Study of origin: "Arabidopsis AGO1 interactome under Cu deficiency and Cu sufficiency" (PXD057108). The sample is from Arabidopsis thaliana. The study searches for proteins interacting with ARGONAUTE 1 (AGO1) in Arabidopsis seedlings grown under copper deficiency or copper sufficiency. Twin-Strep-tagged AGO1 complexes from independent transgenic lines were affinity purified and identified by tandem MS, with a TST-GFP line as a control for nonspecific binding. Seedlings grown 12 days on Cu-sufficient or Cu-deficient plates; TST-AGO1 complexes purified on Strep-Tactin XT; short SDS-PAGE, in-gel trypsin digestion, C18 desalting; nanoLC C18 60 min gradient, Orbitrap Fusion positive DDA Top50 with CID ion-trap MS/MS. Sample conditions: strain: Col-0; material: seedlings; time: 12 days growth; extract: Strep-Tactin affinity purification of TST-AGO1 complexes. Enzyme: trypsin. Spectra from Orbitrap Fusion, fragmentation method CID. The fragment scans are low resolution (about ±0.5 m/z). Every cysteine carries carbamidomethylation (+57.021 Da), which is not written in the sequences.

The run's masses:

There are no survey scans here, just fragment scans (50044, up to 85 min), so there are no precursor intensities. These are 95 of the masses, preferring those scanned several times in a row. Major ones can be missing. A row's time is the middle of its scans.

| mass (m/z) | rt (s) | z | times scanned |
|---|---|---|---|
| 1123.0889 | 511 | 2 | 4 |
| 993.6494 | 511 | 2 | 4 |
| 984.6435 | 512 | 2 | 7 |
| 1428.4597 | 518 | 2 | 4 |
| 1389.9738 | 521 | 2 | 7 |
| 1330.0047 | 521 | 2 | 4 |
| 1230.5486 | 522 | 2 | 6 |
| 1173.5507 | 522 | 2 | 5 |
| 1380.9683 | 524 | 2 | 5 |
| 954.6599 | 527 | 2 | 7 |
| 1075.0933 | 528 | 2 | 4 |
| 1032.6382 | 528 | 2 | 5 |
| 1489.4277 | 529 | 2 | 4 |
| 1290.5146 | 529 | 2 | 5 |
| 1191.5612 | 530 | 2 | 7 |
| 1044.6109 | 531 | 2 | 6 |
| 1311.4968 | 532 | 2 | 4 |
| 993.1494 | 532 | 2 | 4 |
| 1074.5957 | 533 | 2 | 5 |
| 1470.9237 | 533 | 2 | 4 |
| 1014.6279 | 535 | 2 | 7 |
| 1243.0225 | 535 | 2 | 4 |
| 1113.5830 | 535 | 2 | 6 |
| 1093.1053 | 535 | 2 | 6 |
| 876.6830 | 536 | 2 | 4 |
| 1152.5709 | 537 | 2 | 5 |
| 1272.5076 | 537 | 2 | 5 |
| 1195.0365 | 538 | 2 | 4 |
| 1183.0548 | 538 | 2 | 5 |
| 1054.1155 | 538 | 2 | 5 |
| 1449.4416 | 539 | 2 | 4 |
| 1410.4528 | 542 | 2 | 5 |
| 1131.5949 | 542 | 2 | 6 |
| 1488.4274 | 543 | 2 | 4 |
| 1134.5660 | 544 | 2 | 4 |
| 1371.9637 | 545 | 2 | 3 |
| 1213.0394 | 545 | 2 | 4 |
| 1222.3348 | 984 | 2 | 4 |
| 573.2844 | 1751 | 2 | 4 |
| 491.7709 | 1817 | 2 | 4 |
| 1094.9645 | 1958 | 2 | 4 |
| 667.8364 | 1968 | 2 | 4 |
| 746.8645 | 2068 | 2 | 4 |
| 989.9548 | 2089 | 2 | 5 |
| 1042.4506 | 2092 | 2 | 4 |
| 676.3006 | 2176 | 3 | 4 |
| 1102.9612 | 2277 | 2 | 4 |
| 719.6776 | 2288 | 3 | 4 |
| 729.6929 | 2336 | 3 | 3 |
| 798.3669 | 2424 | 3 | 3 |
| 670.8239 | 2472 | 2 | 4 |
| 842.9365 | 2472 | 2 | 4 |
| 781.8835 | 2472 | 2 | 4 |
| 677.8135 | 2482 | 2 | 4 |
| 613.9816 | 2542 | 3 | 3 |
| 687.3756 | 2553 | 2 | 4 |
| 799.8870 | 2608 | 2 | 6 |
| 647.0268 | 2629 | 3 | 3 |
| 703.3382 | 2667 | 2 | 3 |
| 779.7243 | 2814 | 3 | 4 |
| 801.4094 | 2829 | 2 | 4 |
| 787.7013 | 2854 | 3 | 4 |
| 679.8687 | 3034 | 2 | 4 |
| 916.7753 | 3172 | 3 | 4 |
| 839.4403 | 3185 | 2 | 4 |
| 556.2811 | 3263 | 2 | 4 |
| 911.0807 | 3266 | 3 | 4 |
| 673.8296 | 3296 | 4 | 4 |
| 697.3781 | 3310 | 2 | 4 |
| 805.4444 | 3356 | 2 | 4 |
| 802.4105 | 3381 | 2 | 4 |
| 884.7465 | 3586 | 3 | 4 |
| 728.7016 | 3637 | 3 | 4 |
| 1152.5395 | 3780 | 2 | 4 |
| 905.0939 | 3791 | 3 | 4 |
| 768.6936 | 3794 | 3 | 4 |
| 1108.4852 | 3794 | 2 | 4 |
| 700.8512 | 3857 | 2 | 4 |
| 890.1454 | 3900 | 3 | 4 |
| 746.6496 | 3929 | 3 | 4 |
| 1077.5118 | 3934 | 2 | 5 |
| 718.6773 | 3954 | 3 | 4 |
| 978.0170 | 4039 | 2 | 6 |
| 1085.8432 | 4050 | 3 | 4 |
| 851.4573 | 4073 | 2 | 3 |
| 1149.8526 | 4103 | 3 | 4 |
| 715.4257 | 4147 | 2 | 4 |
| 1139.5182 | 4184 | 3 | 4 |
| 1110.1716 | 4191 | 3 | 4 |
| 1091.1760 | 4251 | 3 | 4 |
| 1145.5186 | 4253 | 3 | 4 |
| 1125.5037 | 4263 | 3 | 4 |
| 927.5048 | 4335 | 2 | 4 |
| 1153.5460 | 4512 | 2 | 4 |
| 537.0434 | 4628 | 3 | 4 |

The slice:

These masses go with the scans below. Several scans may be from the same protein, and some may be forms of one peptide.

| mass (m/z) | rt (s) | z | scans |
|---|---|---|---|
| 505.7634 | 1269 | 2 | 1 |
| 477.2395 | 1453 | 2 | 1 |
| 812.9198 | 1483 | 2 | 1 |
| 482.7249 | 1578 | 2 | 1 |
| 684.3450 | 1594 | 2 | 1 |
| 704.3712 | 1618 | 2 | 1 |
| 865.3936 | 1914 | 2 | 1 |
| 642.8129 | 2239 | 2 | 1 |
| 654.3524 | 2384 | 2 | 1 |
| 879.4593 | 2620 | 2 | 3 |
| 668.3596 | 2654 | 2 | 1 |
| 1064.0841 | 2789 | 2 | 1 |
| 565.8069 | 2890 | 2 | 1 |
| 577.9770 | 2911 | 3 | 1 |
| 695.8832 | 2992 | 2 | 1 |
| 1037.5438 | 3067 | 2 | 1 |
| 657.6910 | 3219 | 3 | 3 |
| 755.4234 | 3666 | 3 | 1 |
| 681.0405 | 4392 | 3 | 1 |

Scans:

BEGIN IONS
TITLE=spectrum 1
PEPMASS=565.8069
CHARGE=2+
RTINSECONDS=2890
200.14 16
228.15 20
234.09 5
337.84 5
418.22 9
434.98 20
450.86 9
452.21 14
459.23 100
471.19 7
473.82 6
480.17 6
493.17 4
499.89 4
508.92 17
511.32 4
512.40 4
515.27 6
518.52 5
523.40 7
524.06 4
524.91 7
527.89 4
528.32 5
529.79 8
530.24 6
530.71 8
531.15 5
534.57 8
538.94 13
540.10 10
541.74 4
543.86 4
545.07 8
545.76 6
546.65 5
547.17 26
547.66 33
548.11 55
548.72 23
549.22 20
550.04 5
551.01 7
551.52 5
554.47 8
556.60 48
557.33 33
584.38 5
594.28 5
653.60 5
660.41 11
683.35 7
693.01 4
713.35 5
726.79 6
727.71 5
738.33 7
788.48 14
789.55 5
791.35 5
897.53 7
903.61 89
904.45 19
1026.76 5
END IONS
Rank 1: NLDQLEALSK
Confidence in the match: high
Source protein: Nuclear pore complex protein NUP93A (NUP93A, O22224)
Annotated peaks: 234.09: y2, 418.22: y4, 547.66: y5, 660.41: y6, 788.48: y7, 903.61: y8, 452.21: y8++, 508.92: y9++, 228.15: b2, 471.19: b4, 584.38: b5, 713.35: b6, 897.53: b8, 530.24: y5-NH3, 200.14: a2, 556.60: precursor-H2O++, 789.55: y7 M+1, 904.45: y8 M+1

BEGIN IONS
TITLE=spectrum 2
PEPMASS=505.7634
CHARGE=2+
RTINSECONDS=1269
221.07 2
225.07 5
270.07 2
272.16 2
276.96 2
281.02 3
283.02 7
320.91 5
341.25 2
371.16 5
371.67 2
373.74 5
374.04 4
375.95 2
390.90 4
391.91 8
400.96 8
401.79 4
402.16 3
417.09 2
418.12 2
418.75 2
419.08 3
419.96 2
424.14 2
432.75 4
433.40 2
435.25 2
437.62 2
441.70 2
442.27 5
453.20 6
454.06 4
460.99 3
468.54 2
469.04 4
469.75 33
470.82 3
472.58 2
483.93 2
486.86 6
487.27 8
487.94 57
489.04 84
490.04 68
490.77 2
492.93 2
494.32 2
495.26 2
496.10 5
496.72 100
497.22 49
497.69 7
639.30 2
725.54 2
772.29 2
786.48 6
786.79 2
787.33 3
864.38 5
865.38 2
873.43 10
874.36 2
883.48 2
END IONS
Rank 1: HSFANHGIK
Confidence in the match: fairly high
Source protein: Dihydrolipoyl dehydrogenase 1, mitochondrial (LPD1, Q9M5K3)
Annotated peaks: 639.30: y6, 786.48: y7, 873.43: y8, 225.07: b2, 864.38: b8, 496.72: precursor-H2O++, 865.38: b8 M+1, 874.36: y8 M+1

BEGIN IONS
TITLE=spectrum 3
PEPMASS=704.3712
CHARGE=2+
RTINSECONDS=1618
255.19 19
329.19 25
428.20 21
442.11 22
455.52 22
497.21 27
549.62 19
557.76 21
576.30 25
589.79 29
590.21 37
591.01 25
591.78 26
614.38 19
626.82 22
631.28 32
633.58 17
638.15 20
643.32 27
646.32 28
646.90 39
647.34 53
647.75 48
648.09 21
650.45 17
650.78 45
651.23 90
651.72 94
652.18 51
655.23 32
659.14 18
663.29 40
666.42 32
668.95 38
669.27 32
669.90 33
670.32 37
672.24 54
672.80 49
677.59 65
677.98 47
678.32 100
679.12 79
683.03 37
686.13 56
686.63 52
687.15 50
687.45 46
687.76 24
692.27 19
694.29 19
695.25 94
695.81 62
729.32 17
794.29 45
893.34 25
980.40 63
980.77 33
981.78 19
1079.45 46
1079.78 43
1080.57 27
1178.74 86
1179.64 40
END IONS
Rank 1: TKVVSVDSSSDGVK
Confidence in the match: high
Source protein: Dihydrolipoyl dehydrogenase 1, mitochondrial (LPD1, Q9M5K3)
Annotated peaks: 794.29: y8, 893.34: y9, 980.40: y10, 1079.45: y11, 1178.74: y12, 589.79: y12++, 329.19: b3, 428.20: b4, 614.38: b6, 729.32: b7, 497.21: b5-H2O, 695.25: precursor-H2O++, 1179.64: y12 M+1

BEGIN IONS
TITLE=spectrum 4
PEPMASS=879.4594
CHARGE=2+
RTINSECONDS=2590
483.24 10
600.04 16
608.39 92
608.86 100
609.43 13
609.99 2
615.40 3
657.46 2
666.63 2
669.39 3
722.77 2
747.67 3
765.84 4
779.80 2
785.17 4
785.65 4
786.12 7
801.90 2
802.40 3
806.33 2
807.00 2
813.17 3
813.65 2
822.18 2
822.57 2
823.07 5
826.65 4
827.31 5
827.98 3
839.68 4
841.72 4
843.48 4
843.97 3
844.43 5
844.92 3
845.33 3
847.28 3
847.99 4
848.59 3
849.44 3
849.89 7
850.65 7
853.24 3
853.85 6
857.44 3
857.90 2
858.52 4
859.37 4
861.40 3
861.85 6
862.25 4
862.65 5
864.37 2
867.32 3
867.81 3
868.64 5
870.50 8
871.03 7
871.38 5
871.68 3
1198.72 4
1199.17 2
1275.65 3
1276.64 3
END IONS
Rank 1: INAEDPFKGFRPGPGR
Confidence in the match: fairly high
Source protein: Biotin carboxylase, chloroplastic (CAC2, O04983)
Annotated peaks: 483.24: y5, 843.48: y8, 608.39: y11++, 1275.65: b11, 870.50: precursor-H2O++, 1276.64: b11 M+1

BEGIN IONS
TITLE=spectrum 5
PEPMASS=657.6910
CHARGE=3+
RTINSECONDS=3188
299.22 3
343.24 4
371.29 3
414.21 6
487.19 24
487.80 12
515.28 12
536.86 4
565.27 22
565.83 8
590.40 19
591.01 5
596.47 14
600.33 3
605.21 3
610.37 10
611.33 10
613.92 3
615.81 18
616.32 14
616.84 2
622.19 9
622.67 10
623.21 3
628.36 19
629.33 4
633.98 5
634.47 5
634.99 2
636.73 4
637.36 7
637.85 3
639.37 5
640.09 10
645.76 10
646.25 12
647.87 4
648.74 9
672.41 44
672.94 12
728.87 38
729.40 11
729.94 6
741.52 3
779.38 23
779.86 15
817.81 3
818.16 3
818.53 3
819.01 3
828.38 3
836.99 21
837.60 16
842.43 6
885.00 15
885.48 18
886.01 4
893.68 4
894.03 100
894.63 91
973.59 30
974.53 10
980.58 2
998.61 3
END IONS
Rank 1: ALNDTIITGVPTTINYHK
Confidence in the match: high
Source protein: Biotin carboxylase, chloroplastic (CAC2, O04983)
Annotated peaks: 973.59: y8, 536.86: y9++, 565.27: y10++, 615.81: y11++, 672.41: y12++, 728.87: y13++, 779.38: y14++, 836.99: y15++, 894.03: y16++, 596.47: y16+++, 299.22: b3, 414.21: b4, 515.28: b5, 628.36: b6, 741.52: b7, 842.43: b8, 998.61: b10, 885.00: y16-H2O++, 610.37: b6-H2O, 611.33: b6-NH3, 980.58: b10-H2O, 487.19: y8++ or a5, 629.33: b6 M+1, 974.53: y8 M+1

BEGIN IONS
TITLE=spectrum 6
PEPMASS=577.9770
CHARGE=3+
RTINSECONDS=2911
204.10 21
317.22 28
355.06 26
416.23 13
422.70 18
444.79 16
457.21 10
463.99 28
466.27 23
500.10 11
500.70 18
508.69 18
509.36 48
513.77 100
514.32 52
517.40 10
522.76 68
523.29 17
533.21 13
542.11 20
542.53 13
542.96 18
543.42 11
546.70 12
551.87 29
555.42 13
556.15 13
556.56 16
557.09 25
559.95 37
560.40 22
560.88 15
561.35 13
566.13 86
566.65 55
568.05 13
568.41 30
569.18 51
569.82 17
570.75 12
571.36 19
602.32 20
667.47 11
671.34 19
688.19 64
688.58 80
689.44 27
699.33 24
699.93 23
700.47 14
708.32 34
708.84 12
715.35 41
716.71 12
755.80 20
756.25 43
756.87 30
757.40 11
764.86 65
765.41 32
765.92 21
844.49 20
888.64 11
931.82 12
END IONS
Rank 1: KSAEDAIESLNGTVIGK
Confidence in the match: high
Source protein: Polyadenylate-binding protein RBP47B (RBP47B, Q0WW84)
Annotated peaks: 204.10: y2, 317.22: y3, 517.40: y5, 688.58: y7, 888.64: y9, 444.79: y9++, 509.36: y10++, 566.13: y11++, 602.32: b6, 715.35: b7, 844.49: b8, 422.70: b8++, 466.27: b9++, 522.76: b10++, 708.32: b14++, 764.86: b15++, 671.34: y7-NH3, 513.77: b10-H2O++, 416.23: y4 or b4, 689.44: y7 M+1

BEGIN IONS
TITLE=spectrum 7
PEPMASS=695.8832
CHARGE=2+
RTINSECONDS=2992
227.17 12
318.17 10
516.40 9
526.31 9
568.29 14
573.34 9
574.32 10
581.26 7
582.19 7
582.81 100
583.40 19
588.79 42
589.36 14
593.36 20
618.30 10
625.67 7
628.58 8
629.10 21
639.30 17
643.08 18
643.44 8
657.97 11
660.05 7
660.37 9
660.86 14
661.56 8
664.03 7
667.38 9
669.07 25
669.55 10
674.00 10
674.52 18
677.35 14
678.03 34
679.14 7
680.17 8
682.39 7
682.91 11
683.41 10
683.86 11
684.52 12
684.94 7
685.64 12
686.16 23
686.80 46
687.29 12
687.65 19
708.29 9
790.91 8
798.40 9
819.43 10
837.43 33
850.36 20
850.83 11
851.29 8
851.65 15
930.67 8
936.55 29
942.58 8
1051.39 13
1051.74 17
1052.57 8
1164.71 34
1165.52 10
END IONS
Rank 1: LILDVEDFKNGK
Confidence in the match: high
Source protein: Biotin carboxylase, chloroplastic (CAC2, O04983)
Annotated peaks: 318.17: y3, 593.36: y5, 708.29: y6, 837.43: y7, 936.55: y8, 1051.74: y9, 1164.71: y10, 582.81: y10++, 227.17: b2, 683.41: b6, 798.40: b7, 819.43: y7-H2O, 526.31: a5 or y9++, 686.80: precursor-H2O++, 1052.57: y9 M+1, 1165.52: y10 M+1

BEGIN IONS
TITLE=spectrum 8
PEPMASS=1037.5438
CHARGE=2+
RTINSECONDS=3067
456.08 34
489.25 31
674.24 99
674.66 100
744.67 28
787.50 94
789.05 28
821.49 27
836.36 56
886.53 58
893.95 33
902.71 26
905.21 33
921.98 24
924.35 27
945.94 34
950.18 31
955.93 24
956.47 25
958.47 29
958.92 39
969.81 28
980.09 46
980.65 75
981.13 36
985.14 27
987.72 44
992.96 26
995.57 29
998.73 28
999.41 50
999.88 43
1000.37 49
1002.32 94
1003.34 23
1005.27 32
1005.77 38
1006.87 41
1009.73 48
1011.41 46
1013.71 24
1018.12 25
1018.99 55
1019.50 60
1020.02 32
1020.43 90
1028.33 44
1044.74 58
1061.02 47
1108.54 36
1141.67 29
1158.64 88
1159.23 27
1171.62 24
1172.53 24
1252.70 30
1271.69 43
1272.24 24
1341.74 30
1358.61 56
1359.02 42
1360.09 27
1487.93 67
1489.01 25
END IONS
Rank 1: SAEDAIESLNGTVIGKNTVR
Confidence in the match: high
Source protein: Polyadenylate-binding protein RBP47B (RBP47B, Q0WW84)
Annotated peaks: 489.25: y4, 674.66: y6, 787.50: y7, 886.53: y8, 987.72: y9, 1044.74: y10, 1158.64: y11, 1271.69: y12, 1358.61: y13, 1487.93: y14, 744.67: y14++, 893.95: y17++, 958.47: y18++, 1141.67: y11-NH3, 1341.74: y13-NH3, 985.14: y19-H2O++, 1171.62: b12-NH3, 1028.33: precursor-H2O++, 1489.01: y14 M+1

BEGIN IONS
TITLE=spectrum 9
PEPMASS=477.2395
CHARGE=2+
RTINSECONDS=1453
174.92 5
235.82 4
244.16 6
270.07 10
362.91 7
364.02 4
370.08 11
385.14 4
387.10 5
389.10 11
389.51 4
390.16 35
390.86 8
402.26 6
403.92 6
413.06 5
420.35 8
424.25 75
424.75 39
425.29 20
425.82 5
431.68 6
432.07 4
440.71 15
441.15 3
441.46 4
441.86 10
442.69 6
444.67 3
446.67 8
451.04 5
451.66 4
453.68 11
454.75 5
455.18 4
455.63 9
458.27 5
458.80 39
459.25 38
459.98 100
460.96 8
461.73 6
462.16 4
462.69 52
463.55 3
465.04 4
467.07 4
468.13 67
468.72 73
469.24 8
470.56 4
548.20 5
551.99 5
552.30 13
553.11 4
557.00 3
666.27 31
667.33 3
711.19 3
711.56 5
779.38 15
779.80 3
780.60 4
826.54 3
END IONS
Rank 1: SSLNYNQK
Confidence in the match: fairly high
Source protein: F1C9.29 protein (F1C9.29, Q9S7R2)
Annotated peaks: 389.10: y3, 552.30: y4, 666.27: y5, 779.38: y6, 390.16: y6++, 174.92: b2, 402.26: b4, 270.07: b3-H2O, 385.14: b4-NH3, 548.20: b5-NH3, 468.13: precursor-H2O++, 553.11: y4 M+1, 667.33: y5 M+1

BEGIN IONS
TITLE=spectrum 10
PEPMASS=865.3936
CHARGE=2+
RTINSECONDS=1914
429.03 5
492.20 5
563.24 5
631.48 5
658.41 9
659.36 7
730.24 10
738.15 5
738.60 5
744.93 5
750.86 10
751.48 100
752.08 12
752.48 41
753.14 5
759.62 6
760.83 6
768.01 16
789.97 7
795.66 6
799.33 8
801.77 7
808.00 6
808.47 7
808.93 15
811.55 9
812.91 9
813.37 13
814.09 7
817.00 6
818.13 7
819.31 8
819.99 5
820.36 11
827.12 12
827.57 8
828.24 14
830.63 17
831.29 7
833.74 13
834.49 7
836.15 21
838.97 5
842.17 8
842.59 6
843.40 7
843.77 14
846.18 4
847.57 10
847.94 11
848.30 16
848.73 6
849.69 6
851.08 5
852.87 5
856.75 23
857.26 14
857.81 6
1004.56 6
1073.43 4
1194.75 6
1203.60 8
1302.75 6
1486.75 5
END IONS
Rank 1: SRALTEMNGAYCSNR
Confidence in the match: fairly high
Source protein: Polyadenylate-binding protein RBP47B (RBP47B, Q0WW84)
Annotated peaks: 827.12: y7, 1486.75: y13, 658.41: b6, 1194.75: b11, 812.91: y14-H2O++, 857.26: precursor-NH3++

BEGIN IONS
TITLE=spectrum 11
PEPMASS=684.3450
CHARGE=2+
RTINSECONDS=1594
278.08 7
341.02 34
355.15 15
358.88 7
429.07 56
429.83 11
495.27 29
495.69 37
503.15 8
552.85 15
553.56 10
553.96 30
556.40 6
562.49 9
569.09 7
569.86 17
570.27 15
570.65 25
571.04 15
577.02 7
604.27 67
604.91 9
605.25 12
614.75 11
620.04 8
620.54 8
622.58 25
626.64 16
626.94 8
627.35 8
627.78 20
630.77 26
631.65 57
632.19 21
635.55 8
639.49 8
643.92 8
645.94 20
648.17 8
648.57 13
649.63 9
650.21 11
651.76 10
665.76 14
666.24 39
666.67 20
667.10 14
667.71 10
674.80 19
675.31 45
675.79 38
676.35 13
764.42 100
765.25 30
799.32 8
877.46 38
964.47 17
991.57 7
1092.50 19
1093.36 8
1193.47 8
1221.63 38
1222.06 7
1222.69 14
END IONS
Rank 1: VYRETDLSQEK
Confidence in the match: high
Source protein: Aminopeptidase M1 (APM1, Q8VZH2)
Annotated peaks: 604.27: y5, 553.56: y9++, 764.42: b6, 877.46: b7, 964.47: b8, 1092.50: b9, 1221.63: b10, 675.31: precursor-H2O++, 765.25: b6 M+1, 1093.36: b9 M+1

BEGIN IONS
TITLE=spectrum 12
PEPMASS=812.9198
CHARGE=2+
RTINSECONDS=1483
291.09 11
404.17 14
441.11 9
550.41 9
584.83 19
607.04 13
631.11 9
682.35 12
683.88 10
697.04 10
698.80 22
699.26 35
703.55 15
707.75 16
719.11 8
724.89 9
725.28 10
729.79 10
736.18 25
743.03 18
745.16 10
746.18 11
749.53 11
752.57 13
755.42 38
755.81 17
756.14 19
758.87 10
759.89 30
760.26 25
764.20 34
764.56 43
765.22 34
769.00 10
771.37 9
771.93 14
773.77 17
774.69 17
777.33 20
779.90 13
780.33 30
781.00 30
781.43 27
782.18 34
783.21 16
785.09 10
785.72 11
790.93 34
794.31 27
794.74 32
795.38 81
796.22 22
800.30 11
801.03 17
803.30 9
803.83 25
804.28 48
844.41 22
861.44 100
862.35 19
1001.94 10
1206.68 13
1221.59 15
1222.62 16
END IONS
Relative to scan 11, the neutral mass is about 257.15 Da heavier. Shared peaks include scan 11's b6 and b10. Moved by the same mass: scan 11's y5 to 861.44 (y7 here).
Rank 1: VYRETDLSQEKTR
Confidence in the match: fairly high
Source protein: Aminopeptidase M1 (APM1, Q8VZH2)
Annotated peaks: 404.17: y3, 861.44: y7, 1206.68: y10, 764.56: b6, 1221.59: b10, 844.41: y7-NH3, 804.28: precursor-H2O++, 862.35: y7 M+1

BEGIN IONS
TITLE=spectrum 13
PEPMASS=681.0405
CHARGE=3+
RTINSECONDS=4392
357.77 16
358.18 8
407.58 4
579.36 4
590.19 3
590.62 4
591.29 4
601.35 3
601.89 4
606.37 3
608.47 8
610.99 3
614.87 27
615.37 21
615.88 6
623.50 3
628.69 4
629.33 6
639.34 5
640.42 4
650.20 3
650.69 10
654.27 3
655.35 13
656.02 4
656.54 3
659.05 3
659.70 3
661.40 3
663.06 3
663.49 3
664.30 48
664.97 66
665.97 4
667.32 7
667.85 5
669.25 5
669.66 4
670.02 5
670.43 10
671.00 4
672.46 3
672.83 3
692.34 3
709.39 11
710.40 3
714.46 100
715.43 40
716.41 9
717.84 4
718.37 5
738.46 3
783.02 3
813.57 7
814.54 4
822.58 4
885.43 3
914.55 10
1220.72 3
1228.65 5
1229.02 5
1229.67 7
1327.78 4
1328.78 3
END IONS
Rank 1: TLDLFKEYFAVPYPLPK
Confidence in the match: fairly high
Source protein: Aminopeptidase M1 (APM1, Q8VZH2)
Annotated peaks: 714.46: y6, 357.77: y6++, 813.57: y7, 718.37: b6, 579.36: b9++, 1228.65: b10, 614.87: b10++, 1327.78: b11, 664.30: b11++, 655.35: b11-H2O++, 715.43: y6 M+1, 814.54: y7 M+1, 1328.78: b11 M+1

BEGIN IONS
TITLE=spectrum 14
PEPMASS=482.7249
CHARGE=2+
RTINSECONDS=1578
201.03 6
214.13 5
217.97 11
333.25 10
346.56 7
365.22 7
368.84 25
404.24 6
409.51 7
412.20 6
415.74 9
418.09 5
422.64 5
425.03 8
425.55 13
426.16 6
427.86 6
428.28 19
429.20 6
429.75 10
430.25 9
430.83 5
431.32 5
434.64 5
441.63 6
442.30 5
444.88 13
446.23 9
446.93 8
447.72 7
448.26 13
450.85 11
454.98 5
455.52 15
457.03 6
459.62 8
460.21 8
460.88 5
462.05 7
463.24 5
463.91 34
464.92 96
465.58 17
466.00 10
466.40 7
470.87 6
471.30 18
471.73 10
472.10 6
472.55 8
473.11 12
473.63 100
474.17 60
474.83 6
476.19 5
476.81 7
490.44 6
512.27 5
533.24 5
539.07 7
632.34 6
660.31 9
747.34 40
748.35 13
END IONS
Rank 1: GCSDIVGEK
Confidence in the match: very low
Source protein: Serine carboxypeptidase-like 26 (SCPL26, Q9ZQQ0), if the peptide is right
Annotated peaks: 333.25: y3, 660.31: y6, 747.34: y7, 217.97: b2, 533.24: b5, 632.34: b6, 473.63: precursor-H2O++, 748.35: y7 M+1

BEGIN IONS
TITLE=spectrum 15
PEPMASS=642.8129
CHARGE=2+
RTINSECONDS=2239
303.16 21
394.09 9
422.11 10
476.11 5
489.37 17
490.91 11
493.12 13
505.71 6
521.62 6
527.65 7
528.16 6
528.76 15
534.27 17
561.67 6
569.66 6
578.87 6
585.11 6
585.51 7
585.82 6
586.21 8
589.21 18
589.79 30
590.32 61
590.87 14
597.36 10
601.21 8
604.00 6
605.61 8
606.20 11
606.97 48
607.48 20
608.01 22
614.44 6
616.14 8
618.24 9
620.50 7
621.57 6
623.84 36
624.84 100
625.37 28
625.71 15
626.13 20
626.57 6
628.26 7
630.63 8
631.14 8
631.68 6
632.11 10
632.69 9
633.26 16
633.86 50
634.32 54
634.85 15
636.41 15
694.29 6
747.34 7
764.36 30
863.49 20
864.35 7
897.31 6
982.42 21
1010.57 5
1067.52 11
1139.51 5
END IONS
Rank 1: GCGFVQFADRK
Confidence in the match: high
Source protein: Polyadenylate-binding protein RBP47B (RBP47B, Q0WW84)
Annotated peaks: 303.16: y2, 489.37: y4, 636.41: y5, 764.36: y6, 863.49: y7, 1010.57: y8, 1067.52: y9, 534.27: y9++, 614.44: y10++, 422.11: b4, 982.42: b9, 747.34: y6-NH3, 631.14: b6-H2O, 394.09: a4, 633.86: precursor-H2O++, 864.35: y7 M+1

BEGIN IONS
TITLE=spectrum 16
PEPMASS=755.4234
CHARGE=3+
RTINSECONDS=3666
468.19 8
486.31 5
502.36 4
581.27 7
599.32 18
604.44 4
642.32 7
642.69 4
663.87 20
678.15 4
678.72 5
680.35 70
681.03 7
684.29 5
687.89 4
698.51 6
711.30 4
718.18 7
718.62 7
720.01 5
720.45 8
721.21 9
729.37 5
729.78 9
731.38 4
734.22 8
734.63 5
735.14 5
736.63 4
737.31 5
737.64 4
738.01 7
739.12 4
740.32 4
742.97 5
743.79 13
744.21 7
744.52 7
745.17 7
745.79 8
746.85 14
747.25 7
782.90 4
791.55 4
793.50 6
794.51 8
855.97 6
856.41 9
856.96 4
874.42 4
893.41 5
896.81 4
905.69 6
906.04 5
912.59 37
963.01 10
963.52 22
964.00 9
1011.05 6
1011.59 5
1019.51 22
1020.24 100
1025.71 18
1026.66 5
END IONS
Rank 1: LILDVEDFKNGKVDTAFIVK
Confidence in the match: fairly high
Source protein: Biotin carboxylase, chloroplastic (CAC2, O04983)
Annotated peaks: 793.50: y7, 856.41: y15++, 963.01: y17++, 1019.51: y18++, 680.35: y18+++

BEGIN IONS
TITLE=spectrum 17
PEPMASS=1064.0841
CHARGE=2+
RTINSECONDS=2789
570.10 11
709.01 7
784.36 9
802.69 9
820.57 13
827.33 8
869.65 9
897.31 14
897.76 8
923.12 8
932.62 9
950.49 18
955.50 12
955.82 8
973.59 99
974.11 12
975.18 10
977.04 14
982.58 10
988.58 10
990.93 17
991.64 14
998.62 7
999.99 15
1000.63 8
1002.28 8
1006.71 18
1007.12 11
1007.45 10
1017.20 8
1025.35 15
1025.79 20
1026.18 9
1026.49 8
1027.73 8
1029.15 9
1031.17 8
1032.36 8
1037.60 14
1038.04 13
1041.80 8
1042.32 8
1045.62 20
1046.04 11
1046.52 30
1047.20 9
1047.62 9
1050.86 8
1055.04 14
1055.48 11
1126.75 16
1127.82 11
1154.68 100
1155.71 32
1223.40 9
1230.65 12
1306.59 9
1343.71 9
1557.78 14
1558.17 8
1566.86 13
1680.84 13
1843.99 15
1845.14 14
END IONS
Relative to scan 5, the neutral mass is about 156.10 Da heavier. The peaks in common include that scan's y8. Shifted by that mass: that scan's b4 to 570.10 (b5 here), b6 to 784.36 (b7 here), b7 to 897.31 (b8 here), b8 to 998.62 (b9 here), b10 to 1154.68 (b11 here).
Rank 1: RALNDTIITGVPTTINYHK
Confidence in the match: high
Source protein: Biotin carboxylase, chloroplastic (CAC2, O04983)
Annotated peaks: 973.59: y8, 1230.65: y11, 1343.71: y12, 1557.78: y14, 950.49: y17++, 570.10: b5, 784.36: b7, 897.31: b8, 998.62: b9, 1154.68: b11, 1566.86: b15, 1680.84: b16, 1843.99: b17, 955.50: y8-H2O, 1037.60: b10-H2O, 1055.04: precursor-H2O++, 1155.71: b11 M+1, 1845.14: b17 M+1

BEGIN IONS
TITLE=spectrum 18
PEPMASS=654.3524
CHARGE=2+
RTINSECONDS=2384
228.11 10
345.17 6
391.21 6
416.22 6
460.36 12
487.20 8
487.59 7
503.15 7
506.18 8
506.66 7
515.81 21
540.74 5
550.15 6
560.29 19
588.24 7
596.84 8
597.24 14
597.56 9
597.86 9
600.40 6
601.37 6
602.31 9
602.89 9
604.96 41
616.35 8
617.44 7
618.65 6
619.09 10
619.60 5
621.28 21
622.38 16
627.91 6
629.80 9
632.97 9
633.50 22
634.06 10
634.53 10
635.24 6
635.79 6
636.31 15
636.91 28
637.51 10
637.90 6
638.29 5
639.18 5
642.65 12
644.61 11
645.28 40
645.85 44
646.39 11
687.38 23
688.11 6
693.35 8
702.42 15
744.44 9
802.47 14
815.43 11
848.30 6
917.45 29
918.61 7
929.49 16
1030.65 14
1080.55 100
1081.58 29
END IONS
Rank 1: VKYDDSLAAGLR
Confidence in the match: high
Source protein: Aminopeptidase M1 (APM1, Q8VZH2)
Annotated peaks: 345.17: y3, 416.22: y4, 487.20: y5, 600.40: y6, 687.38: y7, 802.47: y8, 917.45: y9, 1080.55: y10, 540.74: y10++, 604.96: y11++, 228.11: b2, 391.21: b3, 506.18: b4, 621.28: b5, 645.28: precursor-H2O++, 918.61: y9 M+1, 1081.58: y10 M+1

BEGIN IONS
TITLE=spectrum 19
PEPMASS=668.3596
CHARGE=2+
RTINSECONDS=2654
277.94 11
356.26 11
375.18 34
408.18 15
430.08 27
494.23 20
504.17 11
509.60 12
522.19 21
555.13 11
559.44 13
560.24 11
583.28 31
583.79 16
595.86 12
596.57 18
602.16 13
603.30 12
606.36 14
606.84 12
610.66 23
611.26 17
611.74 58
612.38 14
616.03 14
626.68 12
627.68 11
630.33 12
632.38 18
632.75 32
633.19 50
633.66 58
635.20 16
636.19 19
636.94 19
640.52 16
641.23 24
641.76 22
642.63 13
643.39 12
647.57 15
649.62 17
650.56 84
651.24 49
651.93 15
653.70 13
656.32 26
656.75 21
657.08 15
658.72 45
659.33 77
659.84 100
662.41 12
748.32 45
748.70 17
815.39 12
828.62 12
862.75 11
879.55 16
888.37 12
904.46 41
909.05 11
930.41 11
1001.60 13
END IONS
Rank 1: LGFNGVLNDKMK
Confidence in the match: high
Source protein: Aminopeptidase M1 (APM1, Q8VZH2)
Annotated peaks: 635.20: y5, 748.32: y6, 375.18: y6++, 904.46: y8, 583.28: y10++, 611.74: y11++, 815.39: b8, 930.41: b9, 659.33: precursor-H2O++

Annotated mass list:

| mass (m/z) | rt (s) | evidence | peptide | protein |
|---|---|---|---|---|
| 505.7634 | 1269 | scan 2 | HSFANHGIK | LPD1 |
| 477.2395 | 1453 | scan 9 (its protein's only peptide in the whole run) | SSLNYNQK | F1C9.29 (rests on one peptide) |
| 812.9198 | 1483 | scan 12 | VYRETDLSQEKTR | APM1 |
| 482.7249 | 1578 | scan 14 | GCSDIVGEK (only a guess) | SCPL26, if the peptide is right |
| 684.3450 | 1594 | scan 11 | VYRETDLSQEK | APM1 |
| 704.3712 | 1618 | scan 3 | TKVVSVDSSSDGVK | LPD1 |
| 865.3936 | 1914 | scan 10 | SRALTEMNGAYCSNR | RBP47B |
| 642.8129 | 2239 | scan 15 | GCGFVQFADRK | RBP47B |
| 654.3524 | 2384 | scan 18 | VKYDDSLAAGLR | APM1 |
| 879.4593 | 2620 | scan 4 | INAEDPFKGFRPGPGR | CAC2 |
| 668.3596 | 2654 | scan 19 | LGFNGVLNDKMK | APM1 |
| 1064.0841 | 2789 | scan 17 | RALNDTIITGVPTTINYHK | CAC2 |
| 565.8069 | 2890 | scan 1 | NLDQLEALSK | NUP93A |
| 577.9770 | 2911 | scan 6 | KSAEDAIESLNGTVIGK | RBP47B |
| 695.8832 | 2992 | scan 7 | LILDVEDFKNGK | CAC2 |
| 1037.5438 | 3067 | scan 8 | SAEDAIESLNGTVIGKNTVR | RBP47B |
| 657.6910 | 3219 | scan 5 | ALNDTIITGVPTTINYHK | CAC2 |
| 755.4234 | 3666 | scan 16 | LILDVEDFKNGKVDTAFIVK | CAC2 |
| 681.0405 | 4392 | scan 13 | TLDLFKEYFAVPYPLPK | APM1 |

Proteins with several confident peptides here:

- Scans 2 and 3: 2 peptides of Dihydrolipoyl dehydrogenase 1, mitochondrial (LPD1, Q9M5K3). These scans cover residues 105-113 and 276-289 of its 507 residues.
- Scans 4, 5, 7, 16 and 17: 5 peptides of Biotin carboxylase, chloroplastic (CAC2, O04983). These scans cover residues 411-426 and 477-515 of its 537 residues.
- Scans 6, 8, 10 and 15: 4 peptides of Polyadenylate-binding protein RBP47B (RBP47B, Q0WW84). These scans cover residues 258-272 and 357-387 of its 435 residues.
- Scans 11, 12, 13, 18 and 19: 5 peptides of Aminopeptidase M1 (APM1, Q8VZH2). These scans cover residues 105-116, 243-259, 549-560 and 731-743 of its 879 residues.